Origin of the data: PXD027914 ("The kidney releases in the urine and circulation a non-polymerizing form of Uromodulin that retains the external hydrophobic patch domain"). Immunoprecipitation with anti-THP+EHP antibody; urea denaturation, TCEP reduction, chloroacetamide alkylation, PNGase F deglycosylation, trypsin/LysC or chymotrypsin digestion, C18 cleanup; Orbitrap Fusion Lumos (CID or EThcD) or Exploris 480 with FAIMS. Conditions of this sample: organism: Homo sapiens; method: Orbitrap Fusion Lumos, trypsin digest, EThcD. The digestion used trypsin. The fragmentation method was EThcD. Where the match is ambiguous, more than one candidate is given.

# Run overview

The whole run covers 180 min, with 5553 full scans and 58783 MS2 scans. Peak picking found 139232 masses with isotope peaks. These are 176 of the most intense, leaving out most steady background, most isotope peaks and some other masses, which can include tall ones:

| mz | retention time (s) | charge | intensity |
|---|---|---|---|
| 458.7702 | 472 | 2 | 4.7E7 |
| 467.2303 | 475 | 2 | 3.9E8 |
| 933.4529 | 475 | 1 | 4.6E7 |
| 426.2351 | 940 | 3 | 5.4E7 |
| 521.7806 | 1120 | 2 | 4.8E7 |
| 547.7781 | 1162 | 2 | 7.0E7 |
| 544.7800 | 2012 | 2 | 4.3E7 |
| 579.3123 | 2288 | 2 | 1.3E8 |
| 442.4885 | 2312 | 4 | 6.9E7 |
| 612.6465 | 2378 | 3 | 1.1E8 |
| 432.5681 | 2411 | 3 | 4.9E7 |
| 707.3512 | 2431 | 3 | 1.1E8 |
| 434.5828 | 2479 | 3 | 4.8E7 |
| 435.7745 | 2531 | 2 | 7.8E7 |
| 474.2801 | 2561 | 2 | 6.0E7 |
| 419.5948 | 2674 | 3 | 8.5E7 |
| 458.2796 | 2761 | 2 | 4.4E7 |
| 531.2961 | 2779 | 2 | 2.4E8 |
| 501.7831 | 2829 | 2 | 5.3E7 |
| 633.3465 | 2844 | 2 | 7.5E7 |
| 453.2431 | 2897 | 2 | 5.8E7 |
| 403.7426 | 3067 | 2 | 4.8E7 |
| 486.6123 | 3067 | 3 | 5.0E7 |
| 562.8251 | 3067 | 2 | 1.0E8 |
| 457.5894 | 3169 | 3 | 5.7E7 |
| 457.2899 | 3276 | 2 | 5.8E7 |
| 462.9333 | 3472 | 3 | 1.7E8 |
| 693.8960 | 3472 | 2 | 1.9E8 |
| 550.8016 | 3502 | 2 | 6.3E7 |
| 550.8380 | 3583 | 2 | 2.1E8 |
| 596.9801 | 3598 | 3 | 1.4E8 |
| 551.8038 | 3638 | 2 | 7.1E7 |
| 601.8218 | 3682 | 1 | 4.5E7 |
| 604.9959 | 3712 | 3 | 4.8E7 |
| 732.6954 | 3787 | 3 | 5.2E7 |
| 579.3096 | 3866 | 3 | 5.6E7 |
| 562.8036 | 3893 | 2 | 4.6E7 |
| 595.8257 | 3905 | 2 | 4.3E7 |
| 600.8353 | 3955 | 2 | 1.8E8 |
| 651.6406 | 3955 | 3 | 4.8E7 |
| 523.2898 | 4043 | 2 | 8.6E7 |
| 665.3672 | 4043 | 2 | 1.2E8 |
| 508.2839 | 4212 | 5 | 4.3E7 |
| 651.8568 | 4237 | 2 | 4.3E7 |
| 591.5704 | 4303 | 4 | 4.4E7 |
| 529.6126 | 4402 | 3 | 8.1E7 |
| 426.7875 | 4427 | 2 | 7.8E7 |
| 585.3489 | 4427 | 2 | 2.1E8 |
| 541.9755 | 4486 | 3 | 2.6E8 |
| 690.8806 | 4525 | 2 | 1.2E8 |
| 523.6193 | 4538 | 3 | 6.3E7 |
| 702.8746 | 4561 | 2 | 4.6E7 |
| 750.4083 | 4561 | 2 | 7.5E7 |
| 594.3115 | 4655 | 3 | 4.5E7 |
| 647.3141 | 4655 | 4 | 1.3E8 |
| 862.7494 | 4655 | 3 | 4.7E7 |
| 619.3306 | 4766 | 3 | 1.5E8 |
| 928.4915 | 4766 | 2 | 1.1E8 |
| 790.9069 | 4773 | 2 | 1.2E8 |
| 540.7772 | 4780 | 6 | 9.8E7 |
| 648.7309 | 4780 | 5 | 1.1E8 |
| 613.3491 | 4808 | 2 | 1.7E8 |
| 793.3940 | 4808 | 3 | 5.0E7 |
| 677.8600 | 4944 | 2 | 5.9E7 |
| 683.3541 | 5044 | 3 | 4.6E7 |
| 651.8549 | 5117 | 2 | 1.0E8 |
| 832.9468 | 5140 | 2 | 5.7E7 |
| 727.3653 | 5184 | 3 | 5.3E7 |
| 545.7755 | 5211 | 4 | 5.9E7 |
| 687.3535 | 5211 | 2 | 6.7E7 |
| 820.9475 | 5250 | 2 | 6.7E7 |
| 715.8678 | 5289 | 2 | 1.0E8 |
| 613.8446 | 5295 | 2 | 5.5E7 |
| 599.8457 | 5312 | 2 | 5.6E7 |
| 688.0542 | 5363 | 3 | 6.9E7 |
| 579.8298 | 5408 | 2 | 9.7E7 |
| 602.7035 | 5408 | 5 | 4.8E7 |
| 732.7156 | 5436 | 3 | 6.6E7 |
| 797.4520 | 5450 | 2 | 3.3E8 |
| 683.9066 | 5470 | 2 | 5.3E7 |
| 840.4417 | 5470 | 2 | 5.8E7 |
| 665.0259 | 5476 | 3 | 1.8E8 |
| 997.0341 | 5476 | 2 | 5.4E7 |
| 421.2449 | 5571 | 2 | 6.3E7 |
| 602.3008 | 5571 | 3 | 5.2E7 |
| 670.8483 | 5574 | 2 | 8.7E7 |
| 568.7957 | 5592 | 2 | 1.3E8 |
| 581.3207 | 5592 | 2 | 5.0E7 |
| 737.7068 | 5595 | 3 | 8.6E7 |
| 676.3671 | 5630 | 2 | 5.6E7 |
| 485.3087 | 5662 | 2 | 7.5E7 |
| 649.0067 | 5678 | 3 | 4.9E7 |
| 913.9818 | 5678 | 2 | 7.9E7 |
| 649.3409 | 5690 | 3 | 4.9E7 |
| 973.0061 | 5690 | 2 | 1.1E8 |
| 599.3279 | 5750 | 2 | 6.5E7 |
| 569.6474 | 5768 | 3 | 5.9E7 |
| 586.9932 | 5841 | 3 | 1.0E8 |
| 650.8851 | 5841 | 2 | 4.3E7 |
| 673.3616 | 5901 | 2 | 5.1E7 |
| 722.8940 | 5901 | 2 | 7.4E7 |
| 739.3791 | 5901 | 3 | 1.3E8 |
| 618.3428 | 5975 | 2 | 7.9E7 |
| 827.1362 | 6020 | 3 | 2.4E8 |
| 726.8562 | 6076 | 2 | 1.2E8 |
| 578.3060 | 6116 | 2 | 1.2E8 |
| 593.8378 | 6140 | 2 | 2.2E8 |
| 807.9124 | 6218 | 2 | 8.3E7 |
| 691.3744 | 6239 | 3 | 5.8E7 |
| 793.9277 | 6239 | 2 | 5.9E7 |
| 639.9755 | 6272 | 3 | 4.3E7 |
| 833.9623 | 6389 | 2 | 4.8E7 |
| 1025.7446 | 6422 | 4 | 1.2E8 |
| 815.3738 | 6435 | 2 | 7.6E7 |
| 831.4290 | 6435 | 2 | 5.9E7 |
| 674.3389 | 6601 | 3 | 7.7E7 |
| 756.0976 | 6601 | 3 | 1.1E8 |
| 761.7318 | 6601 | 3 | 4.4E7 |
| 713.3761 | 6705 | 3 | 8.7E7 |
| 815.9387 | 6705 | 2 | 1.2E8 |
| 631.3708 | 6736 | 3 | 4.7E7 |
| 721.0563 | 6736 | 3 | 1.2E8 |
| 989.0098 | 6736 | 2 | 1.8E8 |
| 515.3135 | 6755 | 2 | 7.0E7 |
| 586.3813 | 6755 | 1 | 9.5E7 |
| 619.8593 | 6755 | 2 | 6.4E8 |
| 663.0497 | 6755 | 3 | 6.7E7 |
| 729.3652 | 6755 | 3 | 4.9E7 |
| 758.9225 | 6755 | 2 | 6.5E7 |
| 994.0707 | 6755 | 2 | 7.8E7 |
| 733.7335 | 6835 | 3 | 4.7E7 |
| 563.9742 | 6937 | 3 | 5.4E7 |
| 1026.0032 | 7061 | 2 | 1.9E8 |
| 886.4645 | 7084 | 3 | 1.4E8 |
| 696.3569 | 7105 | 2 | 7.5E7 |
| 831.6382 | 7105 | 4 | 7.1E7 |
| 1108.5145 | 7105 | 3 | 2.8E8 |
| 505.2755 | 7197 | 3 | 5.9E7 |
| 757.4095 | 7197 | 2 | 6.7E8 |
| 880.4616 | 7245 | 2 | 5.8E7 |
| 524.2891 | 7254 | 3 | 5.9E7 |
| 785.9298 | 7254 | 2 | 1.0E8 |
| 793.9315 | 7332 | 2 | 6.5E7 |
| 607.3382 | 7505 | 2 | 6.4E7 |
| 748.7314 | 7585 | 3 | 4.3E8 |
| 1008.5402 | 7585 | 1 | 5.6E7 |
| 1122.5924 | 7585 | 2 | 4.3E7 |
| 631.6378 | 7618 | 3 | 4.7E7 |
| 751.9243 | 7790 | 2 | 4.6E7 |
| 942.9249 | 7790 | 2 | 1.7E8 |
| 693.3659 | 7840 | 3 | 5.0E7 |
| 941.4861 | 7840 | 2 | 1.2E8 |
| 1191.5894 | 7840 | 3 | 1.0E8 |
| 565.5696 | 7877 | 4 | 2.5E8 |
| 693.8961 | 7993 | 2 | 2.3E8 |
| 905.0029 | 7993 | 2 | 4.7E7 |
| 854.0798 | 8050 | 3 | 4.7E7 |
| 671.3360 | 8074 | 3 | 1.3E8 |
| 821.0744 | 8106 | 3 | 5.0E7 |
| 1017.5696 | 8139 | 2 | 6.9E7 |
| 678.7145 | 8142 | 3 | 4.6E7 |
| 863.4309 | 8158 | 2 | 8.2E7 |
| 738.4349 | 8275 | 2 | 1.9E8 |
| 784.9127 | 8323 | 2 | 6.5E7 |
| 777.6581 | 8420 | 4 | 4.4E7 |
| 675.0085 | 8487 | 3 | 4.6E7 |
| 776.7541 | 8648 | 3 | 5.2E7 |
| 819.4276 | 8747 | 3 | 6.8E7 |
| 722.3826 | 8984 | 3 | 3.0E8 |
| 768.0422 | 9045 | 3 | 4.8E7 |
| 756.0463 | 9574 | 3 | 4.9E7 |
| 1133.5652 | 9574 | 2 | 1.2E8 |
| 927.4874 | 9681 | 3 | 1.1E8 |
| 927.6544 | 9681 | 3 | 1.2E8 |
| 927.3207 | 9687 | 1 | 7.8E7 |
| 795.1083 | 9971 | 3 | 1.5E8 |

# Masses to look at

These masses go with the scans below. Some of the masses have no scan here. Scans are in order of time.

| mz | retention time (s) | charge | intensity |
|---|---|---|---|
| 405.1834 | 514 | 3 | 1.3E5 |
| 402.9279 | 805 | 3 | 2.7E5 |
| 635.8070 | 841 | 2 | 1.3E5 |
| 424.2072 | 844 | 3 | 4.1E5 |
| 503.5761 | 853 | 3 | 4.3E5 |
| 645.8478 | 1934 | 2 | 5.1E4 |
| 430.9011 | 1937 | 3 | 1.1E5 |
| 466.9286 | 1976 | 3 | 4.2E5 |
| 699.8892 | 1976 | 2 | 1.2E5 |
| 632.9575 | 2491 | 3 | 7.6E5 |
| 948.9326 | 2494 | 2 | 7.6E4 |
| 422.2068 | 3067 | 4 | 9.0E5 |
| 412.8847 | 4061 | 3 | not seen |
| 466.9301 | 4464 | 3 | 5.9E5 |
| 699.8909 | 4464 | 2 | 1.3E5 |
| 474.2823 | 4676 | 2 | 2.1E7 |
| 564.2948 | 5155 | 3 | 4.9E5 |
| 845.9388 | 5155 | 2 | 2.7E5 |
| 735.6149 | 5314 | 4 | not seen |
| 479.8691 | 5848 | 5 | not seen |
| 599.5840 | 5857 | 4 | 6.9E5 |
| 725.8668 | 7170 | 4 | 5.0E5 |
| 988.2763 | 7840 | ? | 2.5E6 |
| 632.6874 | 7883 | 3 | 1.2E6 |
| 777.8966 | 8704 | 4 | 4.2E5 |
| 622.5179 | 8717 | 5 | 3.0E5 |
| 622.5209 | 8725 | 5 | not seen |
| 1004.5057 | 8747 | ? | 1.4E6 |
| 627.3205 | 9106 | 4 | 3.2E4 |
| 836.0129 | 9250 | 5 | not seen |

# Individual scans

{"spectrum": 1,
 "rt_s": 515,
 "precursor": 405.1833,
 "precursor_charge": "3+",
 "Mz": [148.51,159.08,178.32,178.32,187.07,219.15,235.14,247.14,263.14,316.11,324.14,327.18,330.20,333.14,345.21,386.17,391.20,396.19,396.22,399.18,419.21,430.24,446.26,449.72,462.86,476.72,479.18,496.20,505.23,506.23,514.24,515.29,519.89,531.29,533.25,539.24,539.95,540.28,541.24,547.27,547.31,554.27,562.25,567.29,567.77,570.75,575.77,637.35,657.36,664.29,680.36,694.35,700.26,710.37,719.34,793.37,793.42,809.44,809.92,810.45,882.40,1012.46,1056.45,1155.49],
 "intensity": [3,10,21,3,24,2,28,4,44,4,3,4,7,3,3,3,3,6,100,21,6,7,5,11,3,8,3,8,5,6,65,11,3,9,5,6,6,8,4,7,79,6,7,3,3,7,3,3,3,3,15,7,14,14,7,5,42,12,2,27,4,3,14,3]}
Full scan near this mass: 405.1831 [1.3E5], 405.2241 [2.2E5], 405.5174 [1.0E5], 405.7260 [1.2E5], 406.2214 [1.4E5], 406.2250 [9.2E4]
Interpreted peaks:
- y7 2+, 449.72
- y8 2+, 514.24
- y9 3+, 386.17
- z4, 515.29
- z6, 719.34
- z7, 882.40
- z8 2+, 506.23
- z9 2+, 570.75
- b2, 187.07
- b3, 316.11
- b4, 479.18
- c3, 333.14
- c4, 496.20
- c6, 700.26
- c9, 1056.45
- y8-H2O 2+, 505.23
- z8+H, 1012.46
- a2, 159.08
- prec-H2O 3+, 399.18
Possible sequences:
  GEEYM[Oxidation]GKPMR - very likely, 95%
Likely also present: VYTTTPK (2+, m/z 405.22): b2 263.14, y3 345.21, y4 446.26, y5 547.31, y6 710.37

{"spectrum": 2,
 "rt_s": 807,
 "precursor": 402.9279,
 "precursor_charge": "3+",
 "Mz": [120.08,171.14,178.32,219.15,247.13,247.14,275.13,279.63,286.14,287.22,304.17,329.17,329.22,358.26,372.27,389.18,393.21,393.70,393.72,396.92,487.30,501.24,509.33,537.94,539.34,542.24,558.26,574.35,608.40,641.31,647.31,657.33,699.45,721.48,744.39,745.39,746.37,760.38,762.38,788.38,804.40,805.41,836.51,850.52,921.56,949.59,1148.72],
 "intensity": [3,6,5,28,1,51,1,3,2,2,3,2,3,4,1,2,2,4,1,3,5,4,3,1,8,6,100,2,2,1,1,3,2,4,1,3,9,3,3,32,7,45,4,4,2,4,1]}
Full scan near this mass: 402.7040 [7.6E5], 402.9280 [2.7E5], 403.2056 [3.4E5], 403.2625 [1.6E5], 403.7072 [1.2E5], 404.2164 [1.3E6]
Interpreted peaks:
- z3, 372.27
- z4, 509.33
- z5, 608.40
- z6, 721.48
- z7, 850.52
- z8, 921.56
- c2, 287.22
- c3, 358.26
- c4, 487.30
- c6, 699.45
- c7, 836.51
- c8, 949.59
- c9 2+, 539.34
- prec-H2O 3+, 396.92
Possible sequences:
  LRAEIVHLKK - very likely, 90%
Likely also present: FVGPNDR (2+, m/z 402.70): b2 247.14, b3 304.17, y4 501.24, y5 558.26, y6 657.33

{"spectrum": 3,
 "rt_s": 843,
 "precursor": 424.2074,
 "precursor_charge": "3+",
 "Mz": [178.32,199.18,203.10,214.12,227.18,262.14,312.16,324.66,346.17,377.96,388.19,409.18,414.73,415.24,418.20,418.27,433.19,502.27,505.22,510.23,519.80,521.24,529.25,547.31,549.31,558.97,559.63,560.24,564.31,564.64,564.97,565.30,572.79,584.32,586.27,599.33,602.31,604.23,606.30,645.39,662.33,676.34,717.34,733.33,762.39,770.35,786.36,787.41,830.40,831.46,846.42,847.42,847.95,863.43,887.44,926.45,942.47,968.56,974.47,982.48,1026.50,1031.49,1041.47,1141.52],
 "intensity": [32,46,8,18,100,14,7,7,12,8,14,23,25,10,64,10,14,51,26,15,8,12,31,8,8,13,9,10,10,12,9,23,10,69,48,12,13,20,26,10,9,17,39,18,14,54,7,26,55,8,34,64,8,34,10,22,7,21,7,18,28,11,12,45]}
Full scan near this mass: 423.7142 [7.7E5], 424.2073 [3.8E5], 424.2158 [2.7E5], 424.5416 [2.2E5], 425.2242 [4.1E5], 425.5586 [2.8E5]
Interpreted peaks:
- y2, 262.14
- y5 2+, 312.16
- y6, 786.36
- y7, 942.47
- y8 2+, 529.25
- y9 2+, 586.27
- z3, 409.18
- z4, 510.23
- z6, 770.35
- z7, 926.45
- z8, 1041.47
- z8 2+, 521.24
- b2, 214.12
- b5 2+, 324.66
- c3, 346.17
- c4, 502.27
- c6, 762.39
- c7, 863.43
- c8, 1026.50
- c9, 1141.52
- prec-H2O 3+, 418.20
Possible sequences:
  VNDRYPTYDK - near certain, 99%

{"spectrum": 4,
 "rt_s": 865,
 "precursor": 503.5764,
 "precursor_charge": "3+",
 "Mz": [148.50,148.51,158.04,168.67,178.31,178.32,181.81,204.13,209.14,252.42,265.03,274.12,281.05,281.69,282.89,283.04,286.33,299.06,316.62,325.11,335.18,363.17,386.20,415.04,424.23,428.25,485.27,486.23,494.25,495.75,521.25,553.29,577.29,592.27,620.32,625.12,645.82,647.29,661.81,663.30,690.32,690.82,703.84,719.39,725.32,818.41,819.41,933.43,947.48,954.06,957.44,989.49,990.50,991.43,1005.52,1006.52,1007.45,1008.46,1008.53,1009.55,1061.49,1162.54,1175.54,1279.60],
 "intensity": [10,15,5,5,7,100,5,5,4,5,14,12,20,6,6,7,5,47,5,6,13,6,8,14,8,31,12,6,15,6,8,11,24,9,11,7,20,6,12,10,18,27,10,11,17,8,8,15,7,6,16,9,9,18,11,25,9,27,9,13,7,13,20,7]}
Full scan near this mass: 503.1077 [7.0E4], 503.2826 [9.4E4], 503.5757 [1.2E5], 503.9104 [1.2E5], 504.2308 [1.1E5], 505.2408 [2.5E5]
Interpreted peaks:
- y2, 204.13
- z3, 335.18
- z5, 553.29
- z7, 818.41
- z8, 933.43
- z9, 1061.49
- z10, 1162.54
- z11 2+, 645.82
- c5, 577.29
- c8, 957.44
- c10, 1175.54
- c11 2+, 661.81
- c12 2+, 690.32
- z7+H, 819.41
- c12 2+ iso1, 690.82
Possible sequences:
  SDKTQDHQAFFGK - near certain, 99%

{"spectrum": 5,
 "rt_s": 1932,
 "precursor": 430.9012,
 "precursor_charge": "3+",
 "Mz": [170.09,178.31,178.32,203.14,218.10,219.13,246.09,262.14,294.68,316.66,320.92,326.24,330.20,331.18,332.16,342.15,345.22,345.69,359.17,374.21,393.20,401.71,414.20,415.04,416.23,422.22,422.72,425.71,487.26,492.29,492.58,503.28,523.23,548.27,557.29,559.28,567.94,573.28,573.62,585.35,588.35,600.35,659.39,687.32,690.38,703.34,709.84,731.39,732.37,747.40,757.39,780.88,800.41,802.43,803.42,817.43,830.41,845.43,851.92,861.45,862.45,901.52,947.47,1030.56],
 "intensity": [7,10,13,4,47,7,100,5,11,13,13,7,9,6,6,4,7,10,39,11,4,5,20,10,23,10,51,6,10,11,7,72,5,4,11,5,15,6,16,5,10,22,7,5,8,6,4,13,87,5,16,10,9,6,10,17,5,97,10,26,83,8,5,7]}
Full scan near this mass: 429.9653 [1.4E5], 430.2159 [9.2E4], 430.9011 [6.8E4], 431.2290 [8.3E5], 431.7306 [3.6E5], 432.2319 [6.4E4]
Interpreted peaks:
- y5 2+, 316.66
- y6, 703.34
- z6, 687.32
- z7, 800.41
- z8, 947.47
- b5, 588.35
- b5 2+, 294.68
- b6, 659.39
- b6 2+, 330.20
- c3, 345.22
- c4, 492.29
- c8, 901.52
- c9, 1030.56
- y10-NH3 2+, 573.28
Possible sequences:
  KAQFLAPQEMK - very likely, 90%

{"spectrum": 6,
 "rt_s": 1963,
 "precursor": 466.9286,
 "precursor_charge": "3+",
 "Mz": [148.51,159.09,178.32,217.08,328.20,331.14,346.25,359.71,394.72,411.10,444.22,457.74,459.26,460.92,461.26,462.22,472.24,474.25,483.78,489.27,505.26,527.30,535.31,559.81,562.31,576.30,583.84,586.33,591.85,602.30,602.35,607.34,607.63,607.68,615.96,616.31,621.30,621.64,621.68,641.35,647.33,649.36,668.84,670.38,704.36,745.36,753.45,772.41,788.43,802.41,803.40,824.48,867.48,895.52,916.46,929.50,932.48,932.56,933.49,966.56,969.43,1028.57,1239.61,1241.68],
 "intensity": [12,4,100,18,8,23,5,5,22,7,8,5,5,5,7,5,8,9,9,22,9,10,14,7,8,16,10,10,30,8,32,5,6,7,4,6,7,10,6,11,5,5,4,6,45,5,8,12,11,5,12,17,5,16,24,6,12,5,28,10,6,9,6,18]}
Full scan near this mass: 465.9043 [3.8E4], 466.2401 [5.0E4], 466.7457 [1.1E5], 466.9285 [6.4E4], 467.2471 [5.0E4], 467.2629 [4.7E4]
Interpreted peaks:
- y11 2+, 535.31
- y12 2+, 591.85
- y13 2+, 649.36
- z7, 753.45
- z8, 824.48
- z9, 895.52
- z10, 966.56
- z10 2+, 483.78
- z11 2+, 527.30
- z12 2+, 583.84
- z13 2+, 641.35
- b2, 217.08
- c5, 505.26
- c6, 576.30
- c7, 647.33
- c8, 704.36
- c10, 929.50
- c11, 1028.57
- c13, 1241.68
- prec-H2O 3+, 460.92
- internal AAGK, 328.20
- prec-H2O 3+ iso1, 461.26
Possible sequences:
  TDLSAAAGKPVNVR - near certain, 99%
Likely also present: SGWITSGPK (2+, m/z 466.75): b3 331.14, b4 444.22, y5 489.27, y6 602.35, y7 788.43

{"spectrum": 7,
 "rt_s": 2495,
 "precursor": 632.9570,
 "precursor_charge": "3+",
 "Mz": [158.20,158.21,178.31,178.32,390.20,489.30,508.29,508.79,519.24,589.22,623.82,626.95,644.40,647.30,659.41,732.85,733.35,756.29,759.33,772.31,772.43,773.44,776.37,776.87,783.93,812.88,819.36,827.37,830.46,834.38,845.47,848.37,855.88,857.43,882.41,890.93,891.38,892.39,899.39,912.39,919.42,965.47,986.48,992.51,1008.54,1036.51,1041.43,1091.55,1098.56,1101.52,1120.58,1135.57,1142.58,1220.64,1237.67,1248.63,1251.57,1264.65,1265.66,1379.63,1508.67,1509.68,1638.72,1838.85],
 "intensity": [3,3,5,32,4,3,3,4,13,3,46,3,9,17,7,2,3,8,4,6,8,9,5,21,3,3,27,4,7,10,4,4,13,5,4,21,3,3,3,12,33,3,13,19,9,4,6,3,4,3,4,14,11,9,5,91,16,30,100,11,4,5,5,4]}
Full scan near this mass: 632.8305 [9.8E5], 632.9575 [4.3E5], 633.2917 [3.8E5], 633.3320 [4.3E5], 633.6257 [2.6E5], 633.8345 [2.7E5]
Interpreted peaks:
- y7, 772.31
- y14 2+, 827.37
- y15 2+, 855.88
- y16 2+, 899.39
- z7, 756.29
- z8, 912.39
- z9, 1041.43
- z11, 1251.57
- z12, 1379.63
- z13, 1508.67
- z14 2+, 819.36
- b16 2+, 882.41
- c4, 390.20
- c5, 519.24
- c6, 647.30
- c8, 857.43
- c9, 986.48
- c10, 1142.58
- c13 2+, 733.35
- c14 2+, 776.87
- c15 2+, 834.38
- c16 2+, 890.93
- z13+H, 1509.68
- z14+H, 1638.72
- prec-H2O 3+, 626.95
Possible sequences:
  VSGEEQLPERHDASDLD - near certain, 99%
Likely also present: QQYGEGIATAVK (2+, m/z 632.83): y5 489.30, y7 659.41, y9 845.47, y10 1008.54

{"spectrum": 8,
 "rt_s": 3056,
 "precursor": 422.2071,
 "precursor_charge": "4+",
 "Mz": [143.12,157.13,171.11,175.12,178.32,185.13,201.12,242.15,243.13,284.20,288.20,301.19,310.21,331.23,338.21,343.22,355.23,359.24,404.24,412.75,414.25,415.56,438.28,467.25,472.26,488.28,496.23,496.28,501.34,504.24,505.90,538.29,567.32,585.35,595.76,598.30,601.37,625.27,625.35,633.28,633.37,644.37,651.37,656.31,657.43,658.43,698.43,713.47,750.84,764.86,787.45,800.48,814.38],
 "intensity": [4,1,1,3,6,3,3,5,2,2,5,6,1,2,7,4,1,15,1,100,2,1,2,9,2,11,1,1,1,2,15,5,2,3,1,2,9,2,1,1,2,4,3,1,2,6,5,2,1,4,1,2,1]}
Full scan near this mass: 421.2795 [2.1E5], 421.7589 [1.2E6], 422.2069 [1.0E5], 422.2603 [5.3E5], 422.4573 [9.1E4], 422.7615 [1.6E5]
Interpreted peaks:
- y1, 175.12
- y8 2+, 504.24
- y10 2+, 633.28
- y12 3+, 505.90
- z8 2+, 496.23
- z10 2+, 625.27
- b2, 171.11
- b3, 284.20
- c4, 438.28
- c5, 567.32
- c10 2+, 598.30
- c13 2+, 764.86
- a2, 143.12
Possible sequences:
  GILHEEFHSQDFAR - very likely, 90%

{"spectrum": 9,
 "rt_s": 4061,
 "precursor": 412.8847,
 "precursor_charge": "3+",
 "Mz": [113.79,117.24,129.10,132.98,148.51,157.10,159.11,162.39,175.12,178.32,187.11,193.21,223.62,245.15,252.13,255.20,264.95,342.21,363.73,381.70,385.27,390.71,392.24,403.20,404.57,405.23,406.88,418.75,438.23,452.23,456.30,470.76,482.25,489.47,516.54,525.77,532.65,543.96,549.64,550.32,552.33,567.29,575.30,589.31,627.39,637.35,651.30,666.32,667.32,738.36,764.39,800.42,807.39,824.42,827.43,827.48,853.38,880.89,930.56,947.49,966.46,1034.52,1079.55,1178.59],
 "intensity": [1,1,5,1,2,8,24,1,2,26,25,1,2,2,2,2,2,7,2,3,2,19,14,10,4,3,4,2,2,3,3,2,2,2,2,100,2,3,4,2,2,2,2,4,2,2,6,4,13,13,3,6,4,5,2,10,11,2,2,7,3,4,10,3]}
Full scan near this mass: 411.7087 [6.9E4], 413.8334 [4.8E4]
Interpreted peaks:
- y1, 175.12
- y7 2+, 482.25
- y8 2+, 525.77
- y9 2+, 575.30
- z3, 385.27
- z5, 637.35
- z6, 800.42
- z7, 947.49
- z8, 1034.52
- z9 2+, 567.29
- b2, 187.11
- c4, 438.23
- c6, 738.36
- c7, 853.38
- c8, 966.46
- c9, 1079.55
- a2, 159.11
- prec-H2O 3+, 406.88
Possible sequences:
  SVSFYHDLLR - near certain, 99%

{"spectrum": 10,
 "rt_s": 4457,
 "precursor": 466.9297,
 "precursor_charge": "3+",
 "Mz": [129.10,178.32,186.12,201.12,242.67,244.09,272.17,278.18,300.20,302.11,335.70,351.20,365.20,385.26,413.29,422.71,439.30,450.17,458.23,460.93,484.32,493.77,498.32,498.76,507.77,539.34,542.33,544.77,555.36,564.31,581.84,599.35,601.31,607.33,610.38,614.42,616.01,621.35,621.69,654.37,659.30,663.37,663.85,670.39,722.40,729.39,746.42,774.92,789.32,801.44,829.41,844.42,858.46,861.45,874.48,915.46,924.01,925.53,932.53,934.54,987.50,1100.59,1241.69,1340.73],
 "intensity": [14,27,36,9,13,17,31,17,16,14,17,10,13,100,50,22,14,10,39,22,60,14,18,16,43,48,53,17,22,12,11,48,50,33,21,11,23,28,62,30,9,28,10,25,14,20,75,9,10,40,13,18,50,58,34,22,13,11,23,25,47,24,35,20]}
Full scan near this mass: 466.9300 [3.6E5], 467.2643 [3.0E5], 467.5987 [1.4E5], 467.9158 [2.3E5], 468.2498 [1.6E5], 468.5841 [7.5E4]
Interpreted peaks:
- y2, 272.17
- y3, 385.26
- y4, 484.32
- y4 2+, 242.67
- y5, 555.36
- y5 2+, 278.18
- y6, 670.39
- y6 2+, 335.70
- y8, 874.48
- y11 2+, 607.33
- z5, 539.34
- z6, 654.37
- z7, 801.44
- z8, 858.46
- z9, 987.50
- z10, 1100.59
- z12 2+, 663.37
- b2, 186.12
- b7, 729.39
- b7 2+, 365.20
- b8, 844.42
- b8 2+, 422.71
- b9, 915.46
- b9 2+, 458.23
- b10 2+, 507.77
- b11 2+, 564.31
- c3, 300.20
- c4, 413.29
- c5, 542.33
- c6, 599.35
- c7, 746.42
- c8, 861.45
- c12, 1241.69
- c12 2+, 621.35
- b10-H2O 2+, 498.76
- prec-H2O 3+, 460.93
- internal PLEGFD, 659.30
Possible sequences:
  GKPLEGFDAVIPR - near certain, 99%

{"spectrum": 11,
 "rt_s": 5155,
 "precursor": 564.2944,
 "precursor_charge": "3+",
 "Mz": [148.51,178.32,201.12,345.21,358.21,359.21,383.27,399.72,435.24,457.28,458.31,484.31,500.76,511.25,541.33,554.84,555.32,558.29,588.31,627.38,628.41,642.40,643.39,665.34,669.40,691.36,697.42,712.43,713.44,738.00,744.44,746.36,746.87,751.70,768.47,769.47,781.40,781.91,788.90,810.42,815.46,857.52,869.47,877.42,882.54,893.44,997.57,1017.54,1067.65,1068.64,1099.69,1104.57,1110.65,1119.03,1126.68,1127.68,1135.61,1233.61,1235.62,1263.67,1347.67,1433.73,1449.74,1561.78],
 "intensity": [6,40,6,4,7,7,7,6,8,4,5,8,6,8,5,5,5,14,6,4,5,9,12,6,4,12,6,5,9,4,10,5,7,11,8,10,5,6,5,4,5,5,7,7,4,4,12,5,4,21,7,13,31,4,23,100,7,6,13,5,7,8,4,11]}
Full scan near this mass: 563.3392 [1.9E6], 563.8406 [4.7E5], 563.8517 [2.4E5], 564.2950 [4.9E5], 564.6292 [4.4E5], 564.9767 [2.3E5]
Interpreted peaks:
- y6, 691.36
- y8, 893.44
- y9 2+, 511.25
- y11, 1235.62
- y13 2+, 746.87
- z5, 588.31
- z8, 877.42
- z12, 1347.67
- b8, 869.47
- c3, 345.21
- c7, 815.46
- c9, 1017.54
- c10, 1104.57
- c11, 1233.61
- c13, 1433.73
- c14, 1561.78
- y4-H2O, 457.28
- prec-H2O 3+, 558.29
Possible sequences:
  VVEQTIQAMSELSQK - near certain, 99%

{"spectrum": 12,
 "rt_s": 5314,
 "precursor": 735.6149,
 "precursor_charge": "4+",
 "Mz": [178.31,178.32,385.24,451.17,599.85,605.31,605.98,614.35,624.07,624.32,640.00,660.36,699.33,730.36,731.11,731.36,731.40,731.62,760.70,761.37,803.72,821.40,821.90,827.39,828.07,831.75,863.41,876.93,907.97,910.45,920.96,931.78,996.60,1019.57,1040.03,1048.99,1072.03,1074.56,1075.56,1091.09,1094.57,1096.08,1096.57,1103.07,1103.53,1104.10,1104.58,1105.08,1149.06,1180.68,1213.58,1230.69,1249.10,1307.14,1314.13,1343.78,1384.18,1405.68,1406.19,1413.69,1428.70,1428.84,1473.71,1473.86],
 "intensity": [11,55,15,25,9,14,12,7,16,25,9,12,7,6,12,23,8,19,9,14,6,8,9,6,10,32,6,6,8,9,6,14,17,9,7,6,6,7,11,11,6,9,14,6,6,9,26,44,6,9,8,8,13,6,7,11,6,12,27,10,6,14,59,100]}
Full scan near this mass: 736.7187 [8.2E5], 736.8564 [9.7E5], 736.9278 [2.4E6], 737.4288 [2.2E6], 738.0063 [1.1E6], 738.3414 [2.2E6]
Interpreted peaks:
- y6, 660.36
- y7, 731.40
- z18 2+, 876.93
- z21 2+, 1072.03
- z25 2+, 1307.14
- b16 2+, 863.41
- c9, 1074.56
- c15 2+, 821.40
- c22 2+, 1149.06
- c23 2+, 1213.58
- c24 2+, 1249.10
- c27 2+, 1405.68
- prec-H2O 4+, 731.11
- prec-NH3 4+, 731.36
- prec-NH3 4+ iso1, 731.62
- c15 2+ iso1, 821.90
- c27 2+ iso1, 1406.19
Possible sequences:
  VNPDQVQYINAHGTSTPTGDLAEAEAIK - very likely, 90%

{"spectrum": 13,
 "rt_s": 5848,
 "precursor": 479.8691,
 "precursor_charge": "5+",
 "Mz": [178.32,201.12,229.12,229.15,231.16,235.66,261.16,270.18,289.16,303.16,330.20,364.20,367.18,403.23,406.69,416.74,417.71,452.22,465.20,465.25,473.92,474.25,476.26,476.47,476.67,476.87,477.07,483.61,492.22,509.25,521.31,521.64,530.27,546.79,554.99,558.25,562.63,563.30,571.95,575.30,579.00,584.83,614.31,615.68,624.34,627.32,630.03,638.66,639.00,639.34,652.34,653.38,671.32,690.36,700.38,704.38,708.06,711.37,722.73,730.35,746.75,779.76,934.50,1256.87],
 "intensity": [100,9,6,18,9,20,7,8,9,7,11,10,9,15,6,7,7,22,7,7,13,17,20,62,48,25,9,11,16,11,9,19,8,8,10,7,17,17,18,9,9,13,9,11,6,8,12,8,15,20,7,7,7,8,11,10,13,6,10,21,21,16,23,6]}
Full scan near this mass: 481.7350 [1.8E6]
Interpreted peaks:
- y12 3+, 483.61
- y13 3+, 521.31
- y14 3+, 554.99
- z17 3+, 630.03
- z19 3+, 722.73
- b4, 492.22
- b5 2+, 303.16
- b7 2+, 367.18
- b8 2+, 417.71
- b9 2+, 474.25
- c2, 231.16
- c4, 509.25
- c10 2+, 546.79
- c17 2+, 934.50
- c20 3+, 746.75
- b9-H2O 2+, 465.25
- prec-H2O 5+, 476.26
- prec-NH3 5+, 476.47
- prec-NH3 5+ iso1, 476.67
- prec-NH3 5+ iso2, 476.87
- prec-NH3 5+ iso3, 477.07
Possible sequences:
  RGDYLGATIQVIPHITDEIKR - very likely, 85%
  something else - long shot, 15%

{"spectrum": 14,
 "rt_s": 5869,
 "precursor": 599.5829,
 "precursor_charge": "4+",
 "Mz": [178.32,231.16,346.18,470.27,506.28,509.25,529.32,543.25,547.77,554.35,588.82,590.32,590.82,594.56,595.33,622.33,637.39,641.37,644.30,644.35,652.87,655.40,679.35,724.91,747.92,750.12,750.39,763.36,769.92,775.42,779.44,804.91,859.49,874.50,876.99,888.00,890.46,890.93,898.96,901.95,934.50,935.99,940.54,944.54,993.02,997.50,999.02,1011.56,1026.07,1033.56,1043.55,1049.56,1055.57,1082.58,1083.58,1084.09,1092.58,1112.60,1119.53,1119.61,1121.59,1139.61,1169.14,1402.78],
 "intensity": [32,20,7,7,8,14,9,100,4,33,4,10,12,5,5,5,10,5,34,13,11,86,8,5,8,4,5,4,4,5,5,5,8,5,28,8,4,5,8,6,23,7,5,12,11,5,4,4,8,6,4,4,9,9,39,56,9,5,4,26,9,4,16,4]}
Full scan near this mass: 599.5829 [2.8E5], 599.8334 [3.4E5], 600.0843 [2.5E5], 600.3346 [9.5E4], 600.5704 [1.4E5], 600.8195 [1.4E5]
The same neutral mass as scan 13, in a different charge state and at about the same time. Recurring here: scan 13's c2, c4 and c17 2+.
Interpreted peaks:
- y7, 874.50
- y8, 1011.56
- y8 2+, 506.28
- y12 2+, 724.91
- z4, 529.32
- z5, 644.35
- z15 2+, 859.49
- z16 2+, 888.00
- z17 2+, 944.54
- z18 2+, 1026.07
- z19 2+, 1083.58
- c2, 231.16
- c3, 346.18
- c4, 509.25
- c5, 622.33
- c6, 679.35
- c7, 750.39
- c10, 1092.58
- c12 2+, 652.87
- c14 2+, 769.92
- c16 2+, 876.99
- c17 2+, 934.50
- c18 2+, 999.02
- c19 2+, 1055.57
- c20 2+, 1119.61
- y19-H2O 2+, 1082.58
- prec-NH3 4+, 595.33
- z19 2+ iso1, 1084.09
Possible sequences:
  RGDYLGATIQVIPHITDEIKR - near certain, 99%

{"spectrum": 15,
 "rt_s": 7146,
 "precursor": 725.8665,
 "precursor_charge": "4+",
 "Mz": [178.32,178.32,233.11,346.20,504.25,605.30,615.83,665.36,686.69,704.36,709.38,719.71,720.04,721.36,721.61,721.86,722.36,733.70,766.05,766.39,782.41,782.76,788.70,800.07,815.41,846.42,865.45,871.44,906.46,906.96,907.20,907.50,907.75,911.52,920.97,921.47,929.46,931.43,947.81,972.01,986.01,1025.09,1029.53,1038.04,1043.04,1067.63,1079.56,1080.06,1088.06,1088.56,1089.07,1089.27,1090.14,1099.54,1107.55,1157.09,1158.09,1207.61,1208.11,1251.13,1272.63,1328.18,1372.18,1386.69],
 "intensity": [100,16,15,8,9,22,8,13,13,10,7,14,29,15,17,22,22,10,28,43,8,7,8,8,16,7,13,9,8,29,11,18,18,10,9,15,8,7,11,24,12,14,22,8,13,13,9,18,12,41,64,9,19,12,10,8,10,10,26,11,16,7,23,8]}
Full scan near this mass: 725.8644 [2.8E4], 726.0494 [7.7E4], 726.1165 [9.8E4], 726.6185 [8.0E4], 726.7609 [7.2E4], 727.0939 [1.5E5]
Interpreted peaks:
- y4, 504.25
- y5, 605.30
- y6, 704.36
- y13 2+, 782.41
- z8, 931.43
- z11, 1272.63
- z24 2+, 1328.18
- b21 3+, 766.05
- c15 2+, 815.41
- c17 2+, 929.46
- c18 2+, 986.01
- c19 2+, 1043.04
- c20 2+, 1107.55
- c21 2+, 1157.09
- c22 2+, 1207.61
- c23 2+, 1251.13
- c25 2+, 1372.18
- prec-H2O 4+, 721.36
- prec-NH3 4+, 721.61
- prec-NH3 4+ iso1, 721.86
- b21 3+ iso1, 766.39
- c22 2+ iso1, 1208.11
Possible sequences:
  NDLDVHTATAAEVFKVELNEVTSNQR - very likely, 90%

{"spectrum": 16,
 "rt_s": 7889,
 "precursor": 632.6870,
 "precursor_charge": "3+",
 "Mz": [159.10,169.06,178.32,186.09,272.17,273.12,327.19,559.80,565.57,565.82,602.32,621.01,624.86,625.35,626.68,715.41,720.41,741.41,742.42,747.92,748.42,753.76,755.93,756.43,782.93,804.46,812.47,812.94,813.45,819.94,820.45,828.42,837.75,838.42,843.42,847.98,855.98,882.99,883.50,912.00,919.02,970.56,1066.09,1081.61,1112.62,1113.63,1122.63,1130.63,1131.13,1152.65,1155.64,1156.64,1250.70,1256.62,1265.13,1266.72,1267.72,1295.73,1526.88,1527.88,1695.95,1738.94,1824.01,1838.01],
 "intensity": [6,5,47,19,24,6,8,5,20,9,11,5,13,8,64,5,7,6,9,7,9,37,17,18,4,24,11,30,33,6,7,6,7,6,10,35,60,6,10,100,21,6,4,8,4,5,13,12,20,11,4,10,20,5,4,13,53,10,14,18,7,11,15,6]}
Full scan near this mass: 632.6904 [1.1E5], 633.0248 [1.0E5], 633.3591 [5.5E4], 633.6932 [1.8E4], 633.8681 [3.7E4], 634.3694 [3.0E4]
Interpreted peaks:
- y2, 272.17
- y12 2+, 720.41
- y13 2+, 755.93
- y14 2+, 812.47
- y15 2+, 855.98
- z1, 159.10
- z6, 741.41
- z11, 1295.73
- z13 2+, 747.92
- z14 2+, 804.46
- z15 2+, 847.98
- z16 2+, 912.00
- b2, 186.09
- b3, 273.12
- b15 2+, 812.94
- c6, 602.32
- c7, 715.41
- c10, 970.56
- c11, 1156.64
- c14, 1526.88
- c16, 1738.94
- z6+H, 742.42
- z9+H, 1112.62
- z15+H, 1695.95
- z16+H, 1824.01
- b2-NH3, 169.06
- c11-H, 1155.64
- prec-H2O 3+, 626.68
- z13 2+ iso1, 748.42
- y13 2+ iso1, 756.43
- b15 2+ iso1, 813.45
- z9+H iso1, 1113.63
- c14 iso1, 1527.88
Possible sequences:
  GQSLAQLALAWTLRDPR - near certain, 99%

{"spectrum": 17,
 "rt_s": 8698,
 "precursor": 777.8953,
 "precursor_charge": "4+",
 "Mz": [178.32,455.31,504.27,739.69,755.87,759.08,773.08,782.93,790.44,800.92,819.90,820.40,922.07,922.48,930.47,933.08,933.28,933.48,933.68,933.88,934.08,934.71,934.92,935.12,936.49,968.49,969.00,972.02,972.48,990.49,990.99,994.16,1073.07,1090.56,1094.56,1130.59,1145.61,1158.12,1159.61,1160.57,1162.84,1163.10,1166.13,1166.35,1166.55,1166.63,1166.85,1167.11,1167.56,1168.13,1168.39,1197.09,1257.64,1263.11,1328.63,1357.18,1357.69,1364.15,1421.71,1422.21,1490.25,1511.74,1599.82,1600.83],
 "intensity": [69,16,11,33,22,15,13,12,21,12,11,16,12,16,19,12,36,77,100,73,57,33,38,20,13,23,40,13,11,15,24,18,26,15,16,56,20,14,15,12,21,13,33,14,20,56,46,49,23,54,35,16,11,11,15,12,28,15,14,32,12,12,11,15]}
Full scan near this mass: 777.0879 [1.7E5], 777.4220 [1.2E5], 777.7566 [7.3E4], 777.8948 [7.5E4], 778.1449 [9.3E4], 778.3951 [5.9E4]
Interpreted peaks:
- y22 2+, 1197.09
- z14, 1599.82
- z18 2+, 990.49
- z21 2+, 1160.57
- c4, 455.31
- c7, 790.44
- c10, 1130.59
- c14 2+, 755.87
- c15 2+, 819.90
- c25 2+, 1357.18
- c26 2+, 1421.71
- c27 2+, 1490.25
- y12-NH3, 1357.69
- z14+H, 1600.83
- c15 2+ iso1, 820.40
- z18 2+ iso1, 990.99
- c26 2+ iso1, 1422.21
Possible sequences:
  RIPAMFGGPWDAHGQLFLTLEAMGVEHK - very likely, 90%

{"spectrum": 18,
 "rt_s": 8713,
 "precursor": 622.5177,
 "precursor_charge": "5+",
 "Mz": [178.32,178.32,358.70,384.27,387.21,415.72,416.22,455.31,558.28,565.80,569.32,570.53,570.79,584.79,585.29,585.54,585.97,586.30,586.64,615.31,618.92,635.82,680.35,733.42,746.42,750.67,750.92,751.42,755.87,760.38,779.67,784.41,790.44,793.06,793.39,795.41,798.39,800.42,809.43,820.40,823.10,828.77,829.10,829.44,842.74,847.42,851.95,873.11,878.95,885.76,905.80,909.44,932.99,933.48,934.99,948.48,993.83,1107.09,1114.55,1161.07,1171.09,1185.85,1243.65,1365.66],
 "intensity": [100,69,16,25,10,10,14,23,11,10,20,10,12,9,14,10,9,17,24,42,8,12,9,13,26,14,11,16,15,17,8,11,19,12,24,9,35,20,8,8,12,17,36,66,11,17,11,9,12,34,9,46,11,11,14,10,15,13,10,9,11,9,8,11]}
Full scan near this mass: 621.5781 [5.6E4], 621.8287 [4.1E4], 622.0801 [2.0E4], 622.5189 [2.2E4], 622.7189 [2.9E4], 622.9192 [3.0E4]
Same neutral mass as scan 17, in a different charge state and at about the same time. The peaks in common include scan 17's c4, c7 and c14 2+.
Interpreted peaks:
- y10, 1114.55
- y20 3+, 760.38
- y22 3+, 798.39
- z14 2+, 800.42
- z17 2+, 932.99
- z22 3+, 793.06
- z24 3+, 885.76
- z25 3+, 909.44
- b5, 569.32
- b6 2+, 358.70
- b7 2+, 387.21
- b8 2+, 415.72
- b23 3+, 847.42
- c3, 384.27
- c4, 455.31
- c6, 733.42
- c7, 790.44
- c10 2+, 565.80
- c14 2+, 755.87
- c27 3+, 993.83
- b21-NH3 2+, 1161.07
- z22 3+ iso1, 793.39
Possible sequences:
  RIPAMFGGPWDAHGQLFLTLEAMGVEHK - very likely, 90%

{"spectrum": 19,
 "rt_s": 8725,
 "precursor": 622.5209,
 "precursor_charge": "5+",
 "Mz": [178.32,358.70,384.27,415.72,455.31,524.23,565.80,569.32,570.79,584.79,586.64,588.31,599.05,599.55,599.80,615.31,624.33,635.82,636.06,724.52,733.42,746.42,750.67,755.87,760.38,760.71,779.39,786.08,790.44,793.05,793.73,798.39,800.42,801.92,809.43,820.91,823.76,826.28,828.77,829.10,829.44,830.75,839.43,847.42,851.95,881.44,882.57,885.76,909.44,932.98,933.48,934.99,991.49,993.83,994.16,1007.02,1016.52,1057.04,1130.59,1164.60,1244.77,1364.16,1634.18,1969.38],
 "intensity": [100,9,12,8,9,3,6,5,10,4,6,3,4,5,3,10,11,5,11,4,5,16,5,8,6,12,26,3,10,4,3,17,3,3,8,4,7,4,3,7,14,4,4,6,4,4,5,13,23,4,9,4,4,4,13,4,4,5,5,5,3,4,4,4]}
Same precursor as scan 18 and at about the same time. The peaks in common include that scan's c27 3+, y20 3+, y22 3+, z14 2+, z17 2+, z22 3+, z24 3+ and z25 3+.
Interpreted peaks:
- y20 3+, 760.38
- y21 3+, 779.39
- y22 3+, 798.39
- z14 2+, 800.42
- z17 2+, 932.98
- z22 3+, 793.05
- z24 3+, 885.76
- z25 3+, 909.44
- b5, 569.32
- b6 2+, 358.70
- b8 2+, 415.72
- b23 3+, 847.42
- c3, 384.27
- c4, 455.31
- c6, 733.42
- c7, 790.44
- c10, 1130.59
- c10 2+, 565.80
- c14 2+, 755.87
- c19 2+, 1057.04
- c27 3+, 993.83
- y20 3+ iso1, 760.71
- z17 2+ iso1, 933.48
- c27 3+ iso1, 994.16
Possible sequences:
  RIPAMFGGPWDAHGQLFLTLEAMGVEHK - very likely, 90%

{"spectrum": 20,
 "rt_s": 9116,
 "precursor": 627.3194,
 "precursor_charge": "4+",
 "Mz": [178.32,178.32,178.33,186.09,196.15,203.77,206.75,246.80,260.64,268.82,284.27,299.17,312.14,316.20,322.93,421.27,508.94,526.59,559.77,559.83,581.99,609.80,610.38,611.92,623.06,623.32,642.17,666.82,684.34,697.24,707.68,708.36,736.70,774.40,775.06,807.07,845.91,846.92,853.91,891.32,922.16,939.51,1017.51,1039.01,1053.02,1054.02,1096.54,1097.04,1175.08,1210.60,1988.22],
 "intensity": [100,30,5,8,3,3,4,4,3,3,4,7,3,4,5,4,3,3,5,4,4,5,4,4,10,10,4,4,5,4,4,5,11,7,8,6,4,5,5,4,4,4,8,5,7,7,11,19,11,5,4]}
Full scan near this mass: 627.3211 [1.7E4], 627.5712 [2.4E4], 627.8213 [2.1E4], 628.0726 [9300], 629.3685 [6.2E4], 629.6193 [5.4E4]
Interpreted peaks:
- y4 3+, 203.77
- y9 2+, 559.77
- y15 2+, 853.91
- y19 3+, 707.68
- y20 3+, 736.70
- y21 3+, 774.40
- z11 2+, 666.82
- z15 2+, 845.91
- z18 2+, 1017.51
- z19 2+, 1053.02
- z20 2+, 1096.54
- z22 3+, 807.07
- b2, 186.09
- b3, 299.17
- c3, 316.20
- c21 2+, 1097.04
- c22 2+, 1175.08
- prec-NH3 4+, 623.06
- prec-NH3 4+ iso1, 623.32
Possible sequences:
  ANISAIVMSAISMVGVTDHYDRR - near certain, 99%

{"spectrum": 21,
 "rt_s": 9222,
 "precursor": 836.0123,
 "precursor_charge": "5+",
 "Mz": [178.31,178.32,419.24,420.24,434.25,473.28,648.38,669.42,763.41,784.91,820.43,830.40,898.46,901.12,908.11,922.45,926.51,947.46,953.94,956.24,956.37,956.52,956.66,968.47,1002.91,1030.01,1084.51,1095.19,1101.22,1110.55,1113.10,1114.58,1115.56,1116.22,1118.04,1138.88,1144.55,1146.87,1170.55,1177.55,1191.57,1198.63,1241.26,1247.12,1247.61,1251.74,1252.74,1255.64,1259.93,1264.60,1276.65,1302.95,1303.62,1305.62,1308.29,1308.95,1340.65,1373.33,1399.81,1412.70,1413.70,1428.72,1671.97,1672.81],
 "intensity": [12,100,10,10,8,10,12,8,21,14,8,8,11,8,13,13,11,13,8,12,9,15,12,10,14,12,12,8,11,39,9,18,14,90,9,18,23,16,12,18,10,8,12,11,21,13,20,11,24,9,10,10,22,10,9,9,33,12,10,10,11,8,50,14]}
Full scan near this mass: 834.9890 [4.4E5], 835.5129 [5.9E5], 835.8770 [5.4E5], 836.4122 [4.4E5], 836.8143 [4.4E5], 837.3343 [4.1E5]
Interpreted peaks:
- y5, 473.28
- y14, 1428.72
- y18 2+, 947.46
- y34 3+, 1308.29
- y35 3+, 1340.65
- z7, 669.42
- z10, 926.51
- z14, 1412.70
- z15 2+, 784.91
- z21 2+, 1118.04
- z22 2+, 1191.57
- z30 3+, 1138.88
- z34 3+, 1302.95
- c3, 434.25
- c5, 648.38
- c6, 763.41
- c14 2+, 898.46
- c20 2+, 1247.61
- c22 3+, 922.45
- c26 3+, 1084.51
- c32 3+, 1259.93
- y24-H2O 2+, 1305.62
- z13+H, 1276.65
- z14+H, 1413.70
Possible sequences:
  RPYTLDYIEHIFTEFDELHGDRHFSDDAAIVGGIAR - very likely, 90%

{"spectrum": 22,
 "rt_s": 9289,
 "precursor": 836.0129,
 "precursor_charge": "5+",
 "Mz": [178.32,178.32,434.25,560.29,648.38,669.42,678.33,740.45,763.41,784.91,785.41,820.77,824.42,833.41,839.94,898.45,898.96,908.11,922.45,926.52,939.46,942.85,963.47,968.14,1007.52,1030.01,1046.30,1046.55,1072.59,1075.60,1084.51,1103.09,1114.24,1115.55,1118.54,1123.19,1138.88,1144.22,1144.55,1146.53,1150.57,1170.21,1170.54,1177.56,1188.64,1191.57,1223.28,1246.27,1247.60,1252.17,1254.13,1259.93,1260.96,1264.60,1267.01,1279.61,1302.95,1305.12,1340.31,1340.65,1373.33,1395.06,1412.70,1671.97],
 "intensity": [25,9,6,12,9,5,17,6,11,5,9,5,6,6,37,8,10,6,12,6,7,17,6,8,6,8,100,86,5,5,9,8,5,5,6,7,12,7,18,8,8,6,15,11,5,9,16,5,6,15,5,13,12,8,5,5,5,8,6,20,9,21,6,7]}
Same precursor as scan 21. Shared peaks include that scan's y35 3+, z7, z10, z14, z15 2+, z22 2+, z30 3+ and z34 3+.
Interpreted peaks:
- y30 3+, 1144.22
- y35 3+, 1340.65
- z7, 669.42
- z8, 740.45
- z10, 926.52
- z14, 1412.70
- z15 2+, 784.91
- z18 2+, 939.46
- z22 2+, 1191.57
- z30 3+, 1138.88
- z34 3+, 1302.95
- b15 2+, 963.47
- c3, 434.25
- c5, 648.38
- c6, 763.41
- c14 2+, 898.45
- c18 2+, 1150.57
- c20 2+, 1247.60
- c21 2+, 1305.12
- c22 3+, 922.45
- c23 3+, 968.14
- c26 3+, 1084.51
- c28 3+, 1146.53
- c29 3+, 1170.21
- c32 3+, 1259.93
- c35 3+, 1340.31
- z15 2+ iso1, 785.41
- c14 2+ iso1, 898.96
- y30 3+ iso1, 1144.55
- c29 3+ iso1, 1170.54
Possible sequences:
  RPYTLDYIEHIFTEFDELHGDRHFSDDAAIVGGIAR - very likely, 90%

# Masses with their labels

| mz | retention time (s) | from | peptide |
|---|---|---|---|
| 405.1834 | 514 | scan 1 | GEEYM[Oxidation]GKPMR |
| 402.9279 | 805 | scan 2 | LRAEIVHLKK |
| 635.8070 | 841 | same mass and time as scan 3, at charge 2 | VNDRYPTYDK |
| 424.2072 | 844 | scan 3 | VNDRYPTYDK |
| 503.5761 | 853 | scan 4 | SDKTQDHQAFFGK |
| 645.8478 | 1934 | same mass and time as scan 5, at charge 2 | KAQFLAPQEMK |
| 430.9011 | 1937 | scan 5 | KAQFLAPQEMK |
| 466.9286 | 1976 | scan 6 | TDLSAAAGKPVNVR |
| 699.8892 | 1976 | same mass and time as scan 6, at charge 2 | TDLSAAAGKPVNVR |
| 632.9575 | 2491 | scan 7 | VSGEEQLPERHDASDLD |
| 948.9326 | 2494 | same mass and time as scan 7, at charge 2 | VSGEEQLPERHDASDLD |
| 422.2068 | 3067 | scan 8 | GILHEEFHSQDFAR |
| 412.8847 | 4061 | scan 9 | SVSFYHDLLR |
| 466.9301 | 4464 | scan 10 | GKPLEGFDAVIPR |
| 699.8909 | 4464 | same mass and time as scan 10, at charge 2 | GKPLEGFDAVIPR |
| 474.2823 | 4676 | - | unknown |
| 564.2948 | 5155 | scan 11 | VVEQTIQAMSELSQK |
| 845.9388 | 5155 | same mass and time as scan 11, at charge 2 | VVEQTIQAMSELSQK |
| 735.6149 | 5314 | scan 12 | VNPDQVQYINAHGTSTPTGDLAEAEAIK |
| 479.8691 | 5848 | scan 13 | RGDYLGATIQVIPHITDEIKR |
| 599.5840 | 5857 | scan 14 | RGDYLGATIQVIPHITDEIKR |
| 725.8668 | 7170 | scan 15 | NDLDVHTATAAEVFKVELNEVTSNQR |
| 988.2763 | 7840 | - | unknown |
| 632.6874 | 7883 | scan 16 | GQSLAQLALAWTLRDPR |
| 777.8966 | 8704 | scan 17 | RIPAMFGGPWDAHGQLFLTLEAMGVEHK |
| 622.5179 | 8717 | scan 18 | RIPAMFGGPWDAHGQLFLTLEAMGVEHK |
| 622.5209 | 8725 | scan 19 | RIPAMFGGPWDAHGQLFLTLEAMGVEHK |
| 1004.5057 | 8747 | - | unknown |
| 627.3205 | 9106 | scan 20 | ANISAIVMSAISMVGVTDHYDRR |
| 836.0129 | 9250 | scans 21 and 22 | RPYTLDYIEHIFTEFDELHGDRHFSDDAAIVGGIAR |